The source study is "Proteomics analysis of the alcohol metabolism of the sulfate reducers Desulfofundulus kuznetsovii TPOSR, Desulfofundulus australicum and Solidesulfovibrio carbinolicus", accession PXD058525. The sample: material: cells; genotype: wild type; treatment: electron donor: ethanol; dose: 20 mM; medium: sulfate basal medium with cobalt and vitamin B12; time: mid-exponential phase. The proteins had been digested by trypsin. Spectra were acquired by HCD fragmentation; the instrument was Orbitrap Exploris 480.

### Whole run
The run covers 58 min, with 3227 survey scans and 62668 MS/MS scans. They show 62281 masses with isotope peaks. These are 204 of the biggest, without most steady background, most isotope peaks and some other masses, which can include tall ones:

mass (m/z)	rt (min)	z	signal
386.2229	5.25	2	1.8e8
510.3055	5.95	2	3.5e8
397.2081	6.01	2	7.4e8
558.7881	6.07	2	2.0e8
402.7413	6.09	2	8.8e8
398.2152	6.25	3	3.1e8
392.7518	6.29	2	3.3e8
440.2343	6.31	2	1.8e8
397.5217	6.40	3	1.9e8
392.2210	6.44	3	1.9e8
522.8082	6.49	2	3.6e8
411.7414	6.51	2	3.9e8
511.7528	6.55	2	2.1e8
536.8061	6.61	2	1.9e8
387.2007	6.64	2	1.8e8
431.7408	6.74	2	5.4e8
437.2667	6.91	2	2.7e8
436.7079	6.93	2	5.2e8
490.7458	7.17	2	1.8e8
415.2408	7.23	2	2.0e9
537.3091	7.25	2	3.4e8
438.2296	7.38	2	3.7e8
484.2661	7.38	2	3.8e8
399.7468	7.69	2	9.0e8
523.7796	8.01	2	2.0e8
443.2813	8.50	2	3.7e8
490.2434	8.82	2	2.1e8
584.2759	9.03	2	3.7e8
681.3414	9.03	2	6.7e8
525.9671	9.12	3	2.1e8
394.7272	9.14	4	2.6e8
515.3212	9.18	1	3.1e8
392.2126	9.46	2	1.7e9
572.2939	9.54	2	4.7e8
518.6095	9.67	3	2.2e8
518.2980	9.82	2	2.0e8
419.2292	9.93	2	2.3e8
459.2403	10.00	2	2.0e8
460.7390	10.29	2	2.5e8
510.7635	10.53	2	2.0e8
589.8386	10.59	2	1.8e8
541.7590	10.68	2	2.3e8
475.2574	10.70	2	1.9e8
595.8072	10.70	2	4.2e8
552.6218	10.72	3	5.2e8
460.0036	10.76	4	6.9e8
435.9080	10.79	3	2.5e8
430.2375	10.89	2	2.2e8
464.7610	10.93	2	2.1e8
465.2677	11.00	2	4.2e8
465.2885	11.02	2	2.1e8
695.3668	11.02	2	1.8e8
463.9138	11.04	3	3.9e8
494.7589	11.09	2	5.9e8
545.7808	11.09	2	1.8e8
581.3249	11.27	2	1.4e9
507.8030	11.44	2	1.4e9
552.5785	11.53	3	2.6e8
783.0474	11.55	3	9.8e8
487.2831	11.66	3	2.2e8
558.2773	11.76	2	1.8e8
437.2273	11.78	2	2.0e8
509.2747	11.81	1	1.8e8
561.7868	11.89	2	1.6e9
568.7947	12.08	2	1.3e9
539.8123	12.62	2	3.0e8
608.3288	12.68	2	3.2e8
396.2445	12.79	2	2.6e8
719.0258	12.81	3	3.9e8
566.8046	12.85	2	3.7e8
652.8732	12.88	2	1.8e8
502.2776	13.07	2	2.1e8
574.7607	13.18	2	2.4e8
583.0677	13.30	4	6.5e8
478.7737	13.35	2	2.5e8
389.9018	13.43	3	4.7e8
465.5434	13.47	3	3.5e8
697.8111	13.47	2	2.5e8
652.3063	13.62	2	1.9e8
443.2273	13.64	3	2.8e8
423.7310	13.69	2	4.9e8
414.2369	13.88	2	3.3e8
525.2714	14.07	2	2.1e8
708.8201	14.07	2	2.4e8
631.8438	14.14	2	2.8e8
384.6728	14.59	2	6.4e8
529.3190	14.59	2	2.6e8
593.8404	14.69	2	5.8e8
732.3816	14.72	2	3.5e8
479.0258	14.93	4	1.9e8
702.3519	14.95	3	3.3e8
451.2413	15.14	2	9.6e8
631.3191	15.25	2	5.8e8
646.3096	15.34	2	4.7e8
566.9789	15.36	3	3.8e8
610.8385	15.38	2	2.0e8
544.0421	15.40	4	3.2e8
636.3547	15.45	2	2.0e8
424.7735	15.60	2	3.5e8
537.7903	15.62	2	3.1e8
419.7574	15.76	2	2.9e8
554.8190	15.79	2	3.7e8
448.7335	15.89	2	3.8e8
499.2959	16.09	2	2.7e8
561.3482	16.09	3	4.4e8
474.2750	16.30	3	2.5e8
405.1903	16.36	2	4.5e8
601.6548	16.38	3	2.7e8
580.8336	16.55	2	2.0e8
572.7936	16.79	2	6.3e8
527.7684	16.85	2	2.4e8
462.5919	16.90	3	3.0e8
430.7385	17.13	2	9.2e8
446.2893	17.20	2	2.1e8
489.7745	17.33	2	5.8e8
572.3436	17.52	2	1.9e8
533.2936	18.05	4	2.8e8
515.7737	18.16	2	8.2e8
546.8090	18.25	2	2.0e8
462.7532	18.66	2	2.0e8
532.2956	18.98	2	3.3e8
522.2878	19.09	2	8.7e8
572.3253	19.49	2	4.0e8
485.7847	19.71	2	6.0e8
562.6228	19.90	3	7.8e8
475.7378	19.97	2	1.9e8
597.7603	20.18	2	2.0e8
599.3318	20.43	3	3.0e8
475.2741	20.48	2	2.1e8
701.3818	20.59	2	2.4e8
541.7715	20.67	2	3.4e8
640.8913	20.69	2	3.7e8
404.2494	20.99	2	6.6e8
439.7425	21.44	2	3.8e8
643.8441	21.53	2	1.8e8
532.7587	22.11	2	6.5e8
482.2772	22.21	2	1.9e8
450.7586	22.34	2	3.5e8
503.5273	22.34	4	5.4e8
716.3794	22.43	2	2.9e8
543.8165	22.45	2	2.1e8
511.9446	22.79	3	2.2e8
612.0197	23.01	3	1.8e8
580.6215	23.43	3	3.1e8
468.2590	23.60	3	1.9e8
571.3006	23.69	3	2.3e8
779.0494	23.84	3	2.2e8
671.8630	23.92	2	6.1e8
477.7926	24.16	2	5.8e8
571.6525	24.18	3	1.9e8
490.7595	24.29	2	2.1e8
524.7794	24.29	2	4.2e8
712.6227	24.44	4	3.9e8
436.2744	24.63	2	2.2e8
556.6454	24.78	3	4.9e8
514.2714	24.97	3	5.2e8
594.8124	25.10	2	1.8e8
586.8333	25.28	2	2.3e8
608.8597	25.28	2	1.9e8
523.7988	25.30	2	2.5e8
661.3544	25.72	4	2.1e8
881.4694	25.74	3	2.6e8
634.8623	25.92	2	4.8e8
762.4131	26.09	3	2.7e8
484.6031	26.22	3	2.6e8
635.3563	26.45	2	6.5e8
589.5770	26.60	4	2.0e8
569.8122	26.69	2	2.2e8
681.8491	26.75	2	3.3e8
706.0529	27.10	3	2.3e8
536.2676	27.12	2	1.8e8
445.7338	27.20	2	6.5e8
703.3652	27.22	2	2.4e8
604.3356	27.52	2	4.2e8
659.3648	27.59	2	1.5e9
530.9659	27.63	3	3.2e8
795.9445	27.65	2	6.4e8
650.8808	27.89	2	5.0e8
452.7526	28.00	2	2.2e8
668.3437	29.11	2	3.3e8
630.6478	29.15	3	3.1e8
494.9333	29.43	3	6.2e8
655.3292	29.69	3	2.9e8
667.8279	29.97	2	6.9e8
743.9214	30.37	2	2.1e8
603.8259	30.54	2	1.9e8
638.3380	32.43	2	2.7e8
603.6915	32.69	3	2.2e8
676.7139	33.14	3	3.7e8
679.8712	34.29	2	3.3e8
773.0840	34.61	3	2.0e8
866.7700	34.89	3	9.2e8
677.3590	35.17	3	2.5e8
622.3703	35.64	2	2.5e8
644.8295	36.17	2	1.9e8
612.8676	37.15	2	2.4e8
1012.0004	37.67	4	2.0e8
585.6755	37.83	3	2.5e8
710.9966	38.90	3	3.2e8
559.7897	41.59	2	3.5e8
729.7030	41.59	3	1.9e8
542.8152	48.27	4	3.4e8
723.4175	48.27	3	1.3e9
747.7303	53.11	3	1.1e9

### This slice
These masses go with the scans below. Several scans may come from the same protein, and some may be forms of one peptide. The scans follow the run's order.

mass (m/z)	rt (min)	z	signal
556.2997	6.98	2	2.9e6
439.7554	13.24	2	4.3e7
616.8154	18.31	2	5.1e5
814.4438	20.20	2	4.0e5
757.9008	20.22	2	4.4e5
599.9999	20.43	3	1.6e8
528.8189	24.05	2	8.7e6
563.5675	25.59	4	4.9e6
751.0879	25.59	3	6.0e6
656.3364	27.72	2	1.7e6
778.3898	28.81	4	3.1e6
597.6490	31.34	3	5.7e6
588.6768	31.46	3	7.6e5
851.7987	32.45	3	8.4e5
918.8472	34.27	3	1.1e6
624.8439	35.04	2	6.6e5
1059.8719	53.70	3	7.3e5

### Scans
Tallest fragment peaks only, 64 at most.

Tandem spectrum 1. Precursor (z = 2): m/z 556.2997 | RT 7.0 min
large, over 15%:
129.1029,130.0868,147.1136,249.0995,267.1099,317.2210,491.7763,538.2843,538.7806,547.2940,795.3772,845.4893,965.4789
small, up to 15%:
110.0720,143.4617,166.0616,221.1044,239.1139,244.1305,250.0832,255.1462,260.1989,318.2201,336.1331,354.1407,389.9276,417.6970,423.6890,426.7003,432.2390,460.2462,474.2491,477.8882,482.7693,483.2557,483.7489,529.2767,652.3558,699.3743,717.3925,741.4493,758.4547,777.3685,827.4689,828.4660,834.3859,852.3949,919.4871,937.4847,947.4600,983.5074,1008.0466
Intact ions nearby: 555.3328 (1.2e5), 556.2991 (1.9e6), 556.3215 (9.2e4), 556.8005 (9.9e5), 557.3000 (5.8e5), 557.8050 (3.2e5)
Best hit: EHSGRLDGLK - near certain
Peak annotations:
147.1136,y1
260.1989,y2
317.2210,y3
432.2390,y4
758.4547,y7
845.4893,y8
491.7763,y9^2
267.1099,b2
354.1407,b3
795.3772,b7
852.3949,b8
426.7003,b8^2
965.4789,b9
129.1029,y1-18
130.0868,y1-17
827.4689,y8-18
828.4660,y8-17
482.7693,y9-18^2
483.2557,y9-17^2
249.0995,b2-18
336.1331,b3-18
777.3685,b7-18
834.3859,b8-18
417.6970,b8-18^2
947.4600,b9-18
239.1139,a2
937.4847,a9
547.2940,parent-18^2
110.0720,immonium H

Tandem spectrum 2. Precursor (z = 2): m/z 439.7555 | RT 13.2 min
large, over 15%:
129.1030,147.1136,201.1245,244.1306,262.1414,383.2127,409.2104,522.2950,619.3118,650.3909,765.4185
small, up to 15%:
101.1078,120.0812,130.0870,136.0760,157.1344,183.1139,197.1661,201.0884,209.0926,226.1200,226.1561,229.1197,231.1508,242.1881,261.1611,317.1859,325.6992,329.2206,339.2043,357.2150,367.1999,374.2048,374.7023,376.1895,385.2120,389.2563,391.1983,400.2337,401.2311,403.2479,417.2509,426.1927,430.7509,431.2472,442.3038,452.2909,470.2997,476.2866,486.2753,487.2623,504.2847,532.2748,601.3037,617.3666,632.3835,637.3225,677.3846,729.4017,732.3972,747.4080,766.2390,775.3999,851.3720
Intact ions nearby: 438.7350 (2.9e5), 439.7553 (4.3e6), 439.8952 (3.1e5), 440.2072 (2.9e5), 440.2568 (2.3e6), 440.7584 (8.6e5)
Best hit: IDKIFDK - near certain
Peak annotations:
147.1136,y1
262.1414,y2
409.2104,y3
522.2950,y4
650.3909,y5
325.6992,y5^2
765.4185,y6
383.2127,y6^2
229.1197,b2
357.2150,b3
470.2997,b4
617.3666,b5
732.3972,b6
129.1030,y1-18
130.0870,y1-17
244.1306,y2-18
391.1983,y3-18
504.2847,y4-18
632.3835,y5-18
317.1859,y5-17^2
747.4080,y6-18
374.2048,y6-18^2
374.7023,y6-17^2
339.2043,b3-18
452.2909,b4-18
201.1245,a2
329.2206,a3
442.3038,a4
430.7509,parent-18^2
242.1881,internal-KI
261.1611,internal-IF
376.1895,internal-IFD
389.2563,internal-KIF
101.1078,immonium K
120.0812,immonium F

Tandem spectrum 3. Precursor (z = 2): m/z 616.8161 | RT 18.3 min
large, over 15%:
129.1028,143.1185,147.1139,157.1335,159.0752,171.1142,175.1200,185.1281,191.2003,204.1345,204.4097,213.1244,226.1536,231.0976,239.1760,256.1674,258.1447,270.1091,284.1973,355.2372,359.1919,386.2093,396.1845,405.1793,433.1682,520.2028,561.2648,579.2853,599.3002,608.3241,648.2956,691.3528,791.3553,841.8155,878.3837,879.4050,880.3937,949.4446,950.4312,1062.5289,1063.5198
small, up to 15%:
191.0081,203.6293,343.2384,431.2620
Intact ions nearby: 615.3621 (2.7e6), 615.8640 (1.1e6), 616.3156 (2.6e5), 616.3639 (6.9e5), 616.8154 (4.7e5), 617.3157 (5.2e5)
Best hit: VAIASPDGYKPD - near certain
Peak annotations:
231.0976,y2
359.1919,y3
579.2853,y5
791.3553,y7
396.1845,y7^2
878.3837,y8
949.4446,y9
1062.5289,y10
171.1142,b2
284.1973,b3
355.2372,b4
561.2648,y5-18
143.1185,a2
157.1335,internal-AI-28
185.1281,internal-AI
256.1674,internal-AIA
270.1091,internal-PDG

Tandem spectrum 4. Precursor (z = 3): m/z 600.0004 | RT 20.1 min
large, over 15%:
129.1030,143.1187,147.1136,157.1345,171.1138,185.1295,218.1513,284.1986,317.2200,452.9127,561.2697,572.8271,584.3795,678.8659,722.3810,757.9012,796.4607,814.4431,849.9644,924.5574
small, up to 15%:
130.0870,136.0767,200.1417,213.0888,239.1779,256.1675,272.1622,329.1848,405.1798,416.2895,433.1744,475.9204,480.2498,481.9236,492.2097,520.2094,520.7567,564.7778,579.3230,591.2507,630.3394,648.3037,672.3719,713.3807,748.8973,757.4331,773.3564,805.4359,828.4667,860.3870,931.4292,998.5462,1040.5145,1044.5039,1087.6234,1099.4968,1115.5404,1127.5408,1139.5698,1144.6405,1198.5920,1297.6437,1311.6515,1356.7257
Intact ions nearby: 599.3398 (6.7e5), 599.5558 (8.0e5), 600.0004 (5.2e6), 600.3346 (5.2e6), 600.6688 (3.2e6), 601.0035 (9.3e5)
Relative to scan 3, this peptide measures about 565.36 Da heavier. The peaks in common include that scan's b2 and b3. Shifted by that mass, divided by the ion's charge: scan 3's y2 to 796.4607 (y8 here), y3 to 924.5574 (y9 here), y5 to 1144.6405 (y11 here), y7 to 1356.7257 (y13 here), y7^2 to 678.8659 (y13^2 here).
Best hit: VAIASPDGYKPDPAVVAK - near certain
Peak annotations:
147.1136,y1
218.1513,y2
317.2200,y3
416.2895,y4
584.3795,y6
796.4607,y8
924.5574,y9
1087.6234,y10
1144.6405,y11
572.8271,y11^2
630.3394,y12^2
1356.7257,y13
678.8659,y13^2
722.3810,y14^2
757.9012,y15^2
814.4431,y16^2
849.9644,y17^2
171.1138,b2
284.1986,b3
129.1030,y1-18
130.0870,y1-17
200.1417,y2-18
713.3807,y14-18^2
748.8973,y15-18^2
805.4359,y16-18^2
143.1187,a2
157.1345,internal-AI-28
185.1295,internal-AI
213.0888,internal-PD
256.1675,internal-AIA
272.1622,internal-IAS
433.1744,internal-PDGY
480.2498,internal-PDPAV
561.2697,internal-PDGYK
136.0767,immonium Y

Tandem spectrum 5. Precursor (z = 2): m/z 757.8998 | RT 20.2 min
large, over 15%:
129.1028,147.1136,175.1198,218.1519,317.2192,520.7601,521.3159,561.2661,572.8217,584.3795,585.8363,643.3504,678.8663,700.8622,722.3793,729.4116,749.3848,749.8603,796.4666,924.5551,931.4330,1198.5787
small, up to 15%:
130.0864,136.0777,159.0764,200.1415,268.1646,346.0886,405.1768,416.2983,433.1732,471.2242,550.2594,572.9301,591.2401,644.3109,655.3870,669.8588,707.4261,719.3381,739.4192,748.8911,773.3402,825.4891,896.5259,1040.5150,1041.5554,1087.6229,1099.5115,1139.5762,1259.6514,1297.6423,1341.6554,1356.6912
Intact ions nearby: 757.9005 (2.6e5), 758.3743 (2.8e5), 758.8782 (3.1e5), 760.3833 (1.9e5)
Relative to scan 4, this peptide measures about 283.19 Da lighter. Shared peaks include scan 4's y3, y6, y8, y9, y10, y11^2, y13^2 and y14^2.
Best hit: ASPDGYKPDPAVVAK - near certain
Peak annotations:
147.1136,y1
218.1519,y2
317.2192,y3
584.3795,y6
796.4666,y8
924.5551,y9
1087.6229,y10
572.8217,y11^2
1259.6514,y12
678.8663,y13^2
722.3793,y14^2
159.0764,b2
591.2401,b6
719.3381,b7
931.4330,b9
1099.5115,b11
550.2594,b11^2
1198.5787,b12
1297.6423,b13
129.1028,y1-18
130.0864,y1-17
200.1415,y2-18
669.8588,y13-18^2
748.8911,parent-18^2
749.3848,parent-17^2
268.1646,internal-PAV
433.1732,internal-PDGY
561.2661,internal-PDGYK
136.0777,immonium Y

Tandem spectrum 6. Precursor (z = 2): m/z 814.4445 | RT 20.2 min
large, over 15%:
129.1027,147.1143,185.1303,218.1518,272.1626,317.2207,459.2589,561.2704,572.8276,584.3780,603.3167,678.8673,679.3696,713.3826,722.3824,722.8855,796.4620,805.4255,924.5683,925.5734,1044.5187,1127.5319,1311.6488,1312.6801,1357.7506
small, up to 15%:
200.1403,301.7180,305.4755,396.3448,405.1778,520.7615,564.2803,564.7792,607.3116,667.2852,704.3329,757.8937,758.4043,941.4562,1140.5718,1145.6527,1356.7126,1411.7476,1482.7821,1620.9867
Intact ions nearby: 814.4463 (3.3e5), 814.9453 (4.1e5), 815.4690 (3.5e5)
Relative to scan 5, the neutral mass is about 113.09 Da heavier. The two peak together, so the shorter may have broken off the longer in the ion source. Shared peaks include that scan's y2, y3, y6, y8, y9, y11^2, y13^2 and y14^2. Shifted by that mass: that scan's b2 to 272.1626 (b3 here), b6 to 704.3329 (b7 here), b9 to 1044.5187 (b10 here), b12 to 1311.6488 (b13 here).
Best hit: IASPDGYKPDPAVVAK - near certain
Peak annotations:
147.1143,y1
218.1518,y2
317.2207,y3
584.3780,y6
796.4620,y8
924.5683,y9
572.8276,y11^2
1356.7126,y13
678.8673,y13^2
722.3824,y14^2
757.8937,y15^2
185.1303,b2
272.1626,b3
704.3329,b7
1044.5187,b10
1311.6488,b13
129.1027,y1-18
200.1403,y2-18
713.3826,y14-18^2
561.2704,internal-PDGYK
679.3696,y13^2 isotope
722.8855,y14^2 isotope

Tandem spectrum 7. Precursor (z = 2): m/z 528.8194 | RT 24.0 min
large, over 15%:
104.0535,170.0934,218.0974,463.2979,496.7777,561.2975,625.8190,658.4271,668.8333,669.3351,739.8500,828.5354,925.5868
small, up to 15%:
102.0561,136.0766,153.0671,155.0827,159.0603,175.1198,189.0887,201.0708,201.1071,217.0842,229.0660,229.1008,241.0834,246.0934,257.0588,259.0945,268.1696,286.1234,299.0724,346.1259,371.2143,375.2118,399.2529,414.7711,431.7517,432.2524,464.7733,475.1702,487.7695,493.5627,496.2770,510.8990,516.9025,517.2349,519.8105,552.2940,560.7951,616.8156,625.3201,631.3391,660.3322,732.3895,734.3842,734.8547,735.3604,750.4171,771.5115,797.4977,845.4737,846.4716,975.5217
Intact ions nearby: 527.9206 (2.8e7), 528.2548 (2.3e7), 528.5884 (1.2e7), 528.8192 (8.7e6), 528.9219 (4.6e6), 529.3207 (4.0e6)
Best hit: MPGIELLRK - very likely
Peak annotations:
658.4271,y5
771.5115,y6
828.5354,y7
414.7711,y7^2
925.5868,y8
463.2979,y8^2
229.1008,b2
286.1234,b3
201.1071,a2
519.8105,parent-18^2
102.0561,immonium E
104.0535,immonium M

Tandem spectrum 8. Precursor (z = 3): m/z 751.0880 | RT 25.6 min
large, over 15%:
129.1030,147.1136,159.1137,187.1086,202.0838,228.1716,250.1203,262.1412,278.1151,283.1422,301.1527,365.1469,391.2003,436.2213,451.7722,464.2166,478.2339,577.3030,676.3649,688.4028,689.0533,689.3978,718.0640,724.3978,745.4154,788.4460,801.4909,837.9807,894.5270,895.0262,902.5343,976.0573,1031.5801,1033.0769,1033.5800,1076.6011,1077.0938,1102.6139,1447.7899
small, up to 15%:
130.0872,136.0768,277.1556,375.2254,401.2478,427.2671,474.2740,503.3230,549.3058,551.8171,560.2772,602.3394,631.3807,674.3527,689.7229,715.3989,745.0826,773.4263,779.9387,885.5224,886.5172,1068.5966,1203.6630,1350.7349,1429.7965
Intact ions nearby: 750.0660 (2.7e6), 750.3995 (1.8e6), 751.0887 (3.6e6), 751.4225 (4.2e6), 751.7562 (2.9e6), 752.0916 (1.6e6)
Best hit: VSNYIVKPFTAETLGQKIDK - near certain
Peak annotations:
147.1136,y1
262.1412,y2
375.2254,y3
503.3230,y4
631.3807,y5
688.4028,y6
801.4909,y7
401.2478,y7^2
902.5343,y8
451.7722,y8^2
1031.5801,y9
1102.6139,y10
551.8171,y10^2
1203.6630,y11
602.3394,y11^2
1350.7349,y12
1447.7899,y13
724.3978,y13^2
788.4460,y14^2
837.9807,y15^2
894.5270,y16^2
976.0573,y17^2
1033.0769,y18^2
689.0533,y18^3
1076.6011,y19^2
718.0640,y19^3
187.1086,b2
301.1527,b3
464.2166,b4
577.3030,b5
676.3649,b6
129.1030,y1-18
130.0872,y1-17
715.3989,y13-18^2
779.9387,y14-17^2
885.5224,y16-18^2
283.1422,b3-18
560.2772,b5-17
773.4263,b14-18^2
159.1137,a2
436.2213,a4
549.3058,a5
745.0826,parent-18^3
745.4154,parent-17^3
202.0838,internal-SN
228.1716,internal-VK
250.1203,internal-NY-28
277.1556,internal-YI
278.1151,internal-NY
365.1469,internal-SNY
391.2003,internal-NYI
427.2671,internal-LGQK
474.2740,internal-KPFT
478.2339,internal-SNYI
136.0768,immonium Y
895.0262,y16^2 isotope
1033.5800,y18^2 isotope
1077.0938,y19^2 isotope

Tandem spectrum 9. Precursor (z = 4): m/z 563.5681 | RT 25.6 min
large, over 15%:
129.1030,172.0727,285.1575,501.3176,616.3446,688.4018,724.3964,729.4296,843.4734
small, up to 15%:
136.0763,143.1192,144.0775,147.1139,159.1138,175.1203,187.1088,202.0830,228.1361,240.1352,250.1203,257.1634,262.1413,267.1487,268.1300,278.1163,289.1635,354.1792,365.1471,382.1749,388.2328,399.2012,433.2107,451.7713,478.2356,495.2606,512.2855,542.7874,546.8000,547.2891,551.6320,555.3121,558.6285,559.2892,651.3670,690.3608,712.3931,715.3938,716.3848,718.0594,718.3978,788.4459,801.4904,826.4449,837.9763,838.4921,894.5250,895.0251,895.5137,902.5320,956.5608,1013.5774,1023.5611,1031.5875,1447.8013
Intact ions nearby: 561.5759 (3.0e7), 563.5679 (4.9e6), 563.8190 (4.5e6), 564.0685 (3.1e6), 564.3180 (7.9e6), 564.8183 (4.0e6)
Same neutral mass as scan 8, at another charge and at about the same time. Recurring here: that scan's y8^2, y9, y13, y13^2, y14^2, y15^2, y16^2 and y19^3.
Best hit: VSNYIVKPFTAETLGQKIDK - near certain
Peak annotations:
147.1139,y1
262.1413,y2
688.4018,y6
801.4904,y7
902.5320,y8
451.7713,y8^2
1031.5875,y9
1447.8013,y13
724.3964,y13^2
788.4459,y14^2
837.9763,y15^2
894.5250,y16^2
718.0594,y19^3
187.1088,b2
129.1030,y1-18
1013.5774,y9-18
715.3938,y13-18^2
559.2892,b5-18
159.1138,a2
136.0763,immonium Y
718.3978,y19^3 isotope
895.0251,y16^2 isotope

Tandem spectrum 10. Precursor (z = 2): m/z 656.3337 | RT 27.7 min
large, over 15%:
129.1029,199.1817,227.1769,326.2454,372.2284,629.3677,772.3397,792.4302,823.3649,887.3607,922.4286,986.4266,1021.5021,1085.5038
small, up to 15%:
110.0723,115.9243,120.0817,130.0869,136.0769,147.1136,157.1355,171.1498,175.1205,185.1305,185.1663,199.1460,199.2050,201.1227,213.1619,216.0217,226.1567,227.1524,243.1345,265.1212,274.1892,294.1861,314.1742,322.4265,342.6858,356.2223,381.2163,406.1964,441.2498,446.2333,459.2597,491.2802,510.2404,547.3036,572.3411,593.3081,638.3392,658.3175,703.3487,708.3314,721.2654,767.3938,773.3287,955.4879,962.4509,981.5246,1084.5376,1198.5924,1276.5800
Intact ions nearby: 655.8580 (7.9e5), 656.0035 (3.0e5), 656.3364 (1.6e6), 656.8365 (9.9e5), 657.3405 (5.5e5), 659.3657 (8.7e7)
Best hit: ILVVDDFSTM[Oxidation]R - very likely
Peak annotations:
175.1205,y1
510.2404,y4
772.3397,y6
887.3607,y7
986.4266,y8
1085.5038,y9
1198.5924,y10
227.1769,b2
326.2454,b3
593.3081,y5-64
823.3649,y7-64
922.4286,y8-64
1021.5021,y9-64
199.1817,a2
171.1498,internal-VV-28
185.1663,internal-LV-28
199.1460,internal-VV
213.1619,internal-LV
314.1742,internal-VVD
120.0817,immonium F
Another precursor seems to contribute: LLEYYGLSPAGK [z=2] - y1 147.1136, b3 356.2223, y4 372.2284, y5 459.2597, y6 572.3411, y7 629.3677, y8 792.4302, y10 1084.5376

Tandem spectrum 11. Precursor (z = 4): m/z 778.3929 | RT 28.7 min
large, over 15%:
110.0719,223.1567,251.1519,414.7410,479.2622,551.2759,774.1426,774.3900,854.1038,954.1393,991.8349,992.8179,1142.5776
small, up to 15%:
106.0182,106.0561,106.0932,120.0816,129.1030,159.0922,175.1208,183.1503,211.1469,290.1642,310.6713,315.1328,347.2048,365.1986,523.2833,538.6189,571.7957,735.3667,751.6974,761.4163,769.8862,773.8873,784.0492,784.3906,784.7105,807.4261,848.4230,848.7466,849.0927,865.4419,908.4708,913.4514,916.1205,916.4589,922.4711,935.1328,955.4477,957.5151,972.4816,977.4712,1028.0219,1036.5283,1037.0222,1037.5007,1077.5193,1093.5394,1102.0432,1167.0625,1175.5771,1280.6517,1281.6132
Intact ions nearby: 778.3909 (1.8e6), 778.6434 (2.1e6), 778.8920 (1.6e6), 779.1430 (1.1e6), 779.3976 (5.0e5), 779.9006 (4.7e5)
Best hit: HLGGWPIFMTQNDSQLGRDEPIRDTAR - near certain
Peak annotations:
175.1208,y1
347.2048,y3
414.7410,y7^2
957.5151,y8
479.2622,y8^2
807.4261,y14^2
538.6189,y14^3
1036.5283,y18^2
1102.0432,y19^2
1175.5771,y20^2
784.0492,y20^3
1280.6517,y22^2
854.1038,y22^3
916.1205,y23^3
935.1328,y24^3
954.1393,y25^3
991.8349,y26^3
251.1519,b2
365.1986,b4
551.2759,b5
761.4163,b7
908.4708,b8
913.4514,b16^2
1077.5193,b19^2
977.4712,y17-17^2
1028.0219,y18-17^2
1093.5394,y19-17^2
1167.0625,y20-17^2
290.1642,b3-18
223.1567,a2
523.2833,a5
773.8873,parent-18^4
774.1426,parent-17^4
183.1503,internal-PI-28
211.1469,internal-PI
110.0719,immonium H
120.0816,immonium F
159.0922,immonium W
774.3900,parent-17^4 isotope
784.3906,y20^3 isotope
916.4589,y23^3 isotope
1037.0222,y18^2 isotope

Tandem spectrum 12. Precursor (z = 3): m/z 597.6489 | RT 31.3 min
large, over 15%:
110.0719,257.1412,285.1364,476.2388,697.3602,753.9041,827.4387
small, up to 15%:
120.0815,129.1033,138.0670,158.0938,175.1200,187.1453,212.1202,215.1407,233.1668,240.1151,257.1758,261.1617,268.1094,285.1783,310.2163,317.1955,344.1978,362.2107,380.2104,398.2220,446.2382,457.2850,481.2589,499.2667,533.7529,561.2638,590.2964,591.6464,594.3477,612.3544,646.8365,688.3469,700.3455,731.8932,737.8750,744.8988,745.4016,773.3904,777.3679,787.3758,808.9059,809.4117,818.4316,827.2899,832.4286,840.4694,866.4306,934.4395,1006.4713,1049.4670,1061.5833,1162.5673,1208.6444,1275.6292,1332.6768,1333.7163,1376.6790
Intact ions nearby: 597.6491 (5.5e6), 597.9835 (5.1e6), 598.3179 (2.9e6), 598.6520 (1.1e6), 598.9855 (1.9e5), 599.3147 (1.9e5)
Best hit: HFLTILDFSRDEAAR - near certain
Peak annotations:
175.1200,y1
317.1955,y3
446.2382,y4
561.2638,y5
476.2388,y8^2
533.7529,y9^2
590.2964,y10^2
646.8365,y11^2
697.3602,y12^2
753.9041,y13^2
827.4387,y14^2
285.1364,b2
398.2220,b3
499.2667,b4
612.3544,b5
840.4694,b7
737.8750,b12^2
773.3904,b13^2
808.9059,b14^2
158.0938,y1-17
700.3455,y6-17
787.3758,y7-17
934.4395,y8-17
1049.4670,y9-17
1275.6292,y11-17
1376.6790,y12-17
744.8988,y13-18^2
818.4316,y14-18^2
380.2104,b3-18
481.2589,b4-18
594.3477,b5-18
257.1412,a2
591.6464,parent-18^3
187.1453,internal-LT-28
215.1407,internal-LT
233.1668,internal-FL-28
261.1617,internal-FL
344.1978,internal-FLT-18
362.2107,internal-FLT
110.0719,immonium H
120.0815,immonium F
745.4016,y13-18^2 isotope
809.4117,b14^2 isotope

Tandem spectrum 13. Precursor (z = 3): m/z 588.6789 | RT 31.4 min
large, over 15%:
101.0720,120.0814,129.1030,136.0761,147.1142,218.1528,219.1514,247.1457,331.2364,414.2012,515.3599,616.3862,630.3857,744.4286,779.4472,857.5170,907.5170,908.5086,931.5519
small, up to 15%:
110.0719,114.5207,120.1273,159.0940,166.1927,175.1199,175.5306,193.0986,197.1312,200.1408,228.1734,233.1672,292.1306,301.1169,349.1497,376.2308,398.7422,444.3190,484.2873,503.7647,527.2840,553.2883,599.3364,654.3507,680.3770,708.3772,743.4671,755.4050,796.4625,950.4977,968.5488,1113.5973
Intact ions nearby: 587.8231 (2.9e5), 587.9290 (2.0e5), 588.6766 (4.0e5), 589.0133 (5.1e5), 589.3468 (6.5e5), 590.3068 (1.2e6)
Best hit: VKIFAGYQINDALLAK - near certain
Peak annotations:
147.1142,y1
218.1528,y2
331.2364,y3
444.3190,y4
515.3599,y5
630.3857,y6
744.4286,y7
857.5170,y8
228.1734,b2
616.3862,b6
779.4472,b7
907.5170,b8
129.1030,y1-18
200.1408,y2-18
968.5488,y9-17
484.2873,y9-18^2
292.1306,internal-YQ
301.1169,internal-NDA
414.2012,internal-INDA
101.0720,immonium Q
120.0814,immonium F
136.0761,immonium Y

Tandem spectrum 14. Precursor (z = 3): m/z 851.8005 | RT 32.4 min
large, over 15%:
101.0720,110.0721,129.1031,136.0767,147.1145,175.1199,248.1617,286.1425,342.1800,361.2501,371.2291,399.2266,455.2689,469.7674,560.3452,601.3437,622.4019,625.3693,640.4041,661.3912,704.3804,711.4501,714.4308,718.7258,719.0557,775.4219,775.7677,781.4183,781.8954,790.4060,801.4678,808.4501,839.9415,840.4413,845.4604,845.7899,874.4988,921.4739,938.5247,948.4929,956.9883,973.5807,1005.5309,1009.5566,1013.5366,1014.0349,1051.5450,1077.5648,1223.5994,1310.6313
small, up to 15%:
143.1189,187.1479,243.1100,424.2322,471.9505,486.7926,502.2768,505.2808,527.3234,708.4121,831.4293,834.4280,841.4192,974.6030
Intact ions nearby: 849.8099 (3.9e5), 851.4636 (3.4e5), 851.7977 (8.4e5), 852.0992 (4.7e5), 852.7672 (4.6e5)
Best hit: LDGLKLAYVGDGNNIAHSIVNAAAR selected as M+1 - near certain
Peak annotations:
175.1199,y1
502.2768,y5
601.3437,y6
714.4308,y7
801.4678,y8
938.5247,y9
469.7674,y9^2
1009.5566,y10
505.2808,y10^2
704.3804,y14^2
790.4060,y16^2
839.9415,y17^2
921.4739,y18^2
956.9883,y19^2
1013.5366,y20^2
1077.5648,y21^2
775.4219,y23^3
286.1425,b3
399.2266,b4
527.3234,b5
640.4041,b6
711.4501,b7
874.4988,b8
973.5807,b9
781.8954,y16-17^2
831.4293,y17-17^2
948.4929,y19-17^2
622.4019,b6-18
371.2291,a4
845.4604,parent-18^3
845.7899,parent-17^3
342.1800,internal-NNI
110.0721,immonium H
136.0767,immonium Y
840.4413,y17^2 isotope
1014.0349,y20^2 isotope

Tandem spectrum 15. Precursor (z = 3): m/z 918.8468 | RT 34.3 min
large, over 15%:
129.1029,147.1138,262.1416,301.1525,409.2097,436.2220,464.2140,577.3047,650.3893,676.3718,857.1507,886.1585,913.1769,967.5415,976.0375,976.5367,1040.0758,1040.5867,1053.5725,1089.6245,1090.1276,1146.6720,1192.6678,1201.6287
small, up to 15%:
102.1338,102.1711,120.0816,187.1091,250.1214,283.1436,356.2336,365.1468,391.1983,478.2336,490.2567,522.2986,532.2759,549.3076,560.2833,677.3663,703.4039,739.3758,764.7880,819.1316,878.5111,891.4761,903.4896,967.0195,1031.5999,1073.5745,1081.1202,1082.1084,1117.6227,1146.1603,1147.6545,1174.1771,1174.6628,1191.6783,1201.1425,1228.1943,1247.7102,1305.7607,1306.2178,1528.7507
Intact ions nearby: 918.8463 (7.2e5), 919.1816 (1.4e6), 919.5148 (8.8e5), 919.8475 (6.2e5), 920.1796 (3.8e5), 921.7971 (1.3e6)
Compared with scan 9, the neutral mass is about 503.28 Da heavier. The peaks in common include that scan's b2, y1 and y2. Shifted by that mass, divided by the ion's charge: that scan's y6 to 1191.6783 (y10 here), y8^2 to 703.4039 (y12^2 here), y13^2 to 976.0375 (y17^2 here), y14^2 to 1040.0758 (y18^2 here), y15^2 to 1089.6245 (y19^2 here).
Best hit: VSNYIVKPFTAETLGQKIDKIFDK - near certain
Peak annotations:
147.1138,y1
262.1416,y2
409.2097,y3
522.2986,y4
650.3893,y5
878.5111,y7
1191.6783,y10
703.4039,y12^2
976.0375,y17^2
1040.0758,y18^2
1089.6245,y19^2
1146.1603,y20^2
187.1091,b2
301.1525,b3
464.2140,b4
577.3047,b5
676.3718,b6
129.1029,y1-18
391.1983,y3-18
1117.6227,y9-17
1174.6628,y10-17
967.0195,y17-18^2
967.5415,y17-17^2
1081.1202,y19-17^2
283.1436,b3-18
560.2833,b5-17
436.2220,a4
549.3076,a5
913.1769,parent-17^3
365.1468,internal-SNY
478.2336,internal-SNYI
120.0816,immonium F
1040.5867,y18^2 isotope

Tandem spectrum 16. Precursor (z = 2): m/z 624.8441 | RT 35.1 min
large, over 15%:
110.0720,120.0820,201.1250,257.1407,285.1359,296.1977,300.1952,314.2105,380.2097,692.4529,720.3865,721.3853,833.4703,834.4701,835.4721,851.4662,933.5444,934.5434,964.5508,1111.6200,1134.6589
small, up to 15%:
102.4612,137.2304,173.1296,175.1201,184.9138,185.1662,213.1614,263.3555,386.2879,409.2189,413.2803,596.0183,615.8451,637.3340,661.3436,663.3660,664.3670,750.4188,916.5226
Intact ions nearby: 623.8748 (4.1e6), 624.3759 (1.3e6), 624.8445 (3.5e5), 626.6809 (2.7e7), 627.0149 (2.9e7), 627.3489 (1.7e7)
Best hit: HFLTILDFSR - near certain
Peak annotations:
175.1201,y1
409.2189,y3
637.3340,y5
750.4188,y6
851.4662,y7
964.5508,y8
1111.6200,y9
285.1359,b2
380.2097,b3-18
257.1407,a2
110.0720,immonium H
120.0820,immonium F
Another precursor seems to contribute: ISLVIGGGNIFR [z=2] - b2 201.1250, b3 314.2105, b4 413.2803, y7 720.3865, y8 833.4703

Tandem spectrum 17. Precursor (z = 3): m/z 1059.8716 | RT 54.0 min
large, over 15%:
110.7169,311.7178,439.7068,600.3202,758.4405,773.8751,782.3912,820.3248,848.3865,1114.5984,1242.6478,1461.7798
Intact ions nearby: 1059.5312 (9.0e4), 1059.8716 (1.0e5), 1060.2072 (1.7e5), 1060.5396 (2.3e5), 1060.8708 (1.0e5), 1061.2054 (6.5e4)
Best hit: GSEEFANLPFLMVTAEAQQENIIEAVQAK - toss-up
Peak annotations:
758.4405,y7
1114.5984,y10
1242.6478,y11
848.3865,b8

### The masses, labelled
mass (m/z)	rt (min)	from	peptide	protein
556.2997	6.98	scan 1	EHSGRLDGLK	argF
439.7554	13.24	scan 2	IDKIFDK	Response regulator (A0A4P6HM72)
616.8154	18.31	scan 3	VAIASPDGYKPD	argF
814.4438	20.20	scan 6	IASPDGYKPDPAVVAK	argF
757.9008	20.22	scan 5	ASPDGYKPDPAVVAK	argF
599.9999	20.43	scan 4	VAIASPDGYKPDPAVVAK	argF
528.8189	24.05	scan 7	MPGIELLRK	Response regulator (A0A4P6HM72)
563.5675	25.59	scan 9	VSNYIVKPFTAETLGQKIDK	Response regulator (A0A4P6HM72)
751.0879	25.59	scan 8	VSNYIVKPFTAETLGQKIDK	Response regulator (A0A4P6HM72)
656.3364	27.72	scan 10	ILVVDDFSTM[Oxidation]R	Response regulator (A0A4P6HM72)
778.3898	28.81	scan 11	HLGGWPIFMTQNDSQLGRDEPIRDTAR	argF
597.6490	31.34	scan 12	HFLTILDFSRDEAAR	argF
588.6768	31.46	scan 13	VKIFAGYQINDALLAK	argF
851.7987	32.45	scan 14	LDGLKLAYVGDGNNIAHSIVNAAAR selected as M+1	argF
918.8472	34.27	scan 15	VSNYIVKPFTAETLGQKIDKIFDK	Response regulator (A0A4P6HM72)
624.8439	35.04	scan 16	HFLTILDFSR	argF
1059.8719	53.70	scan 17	GSEEFANLPFLMVTAEAQQENIIEAVQAK (uncertain)	Response regulator (A0A4P6HM72), if the peptide is right

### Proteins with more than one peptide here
- Scans 1, 3, 4, 5, 6, 11, 12, 13, 14 and 16: 10 peptides of Ornithine carbamoyltransferase (argF, A0A4P6HMU3, Solidesulfovibrio carbinolicus). These scans cover residues 4-18, 62-88, 140-169, 174-191 and 233-248 of its 302 residues.
- Scans 2, 7, 8, 9, 10 and 15: 5 peptides of Response regulator (C3Y92_11525, A0A4P6HM72, Solidesulfovibrio carbinolicus). These scans cover residues 9-19, 64-72 and 104-127 of its 127 residues. Scan 17 may belong here too.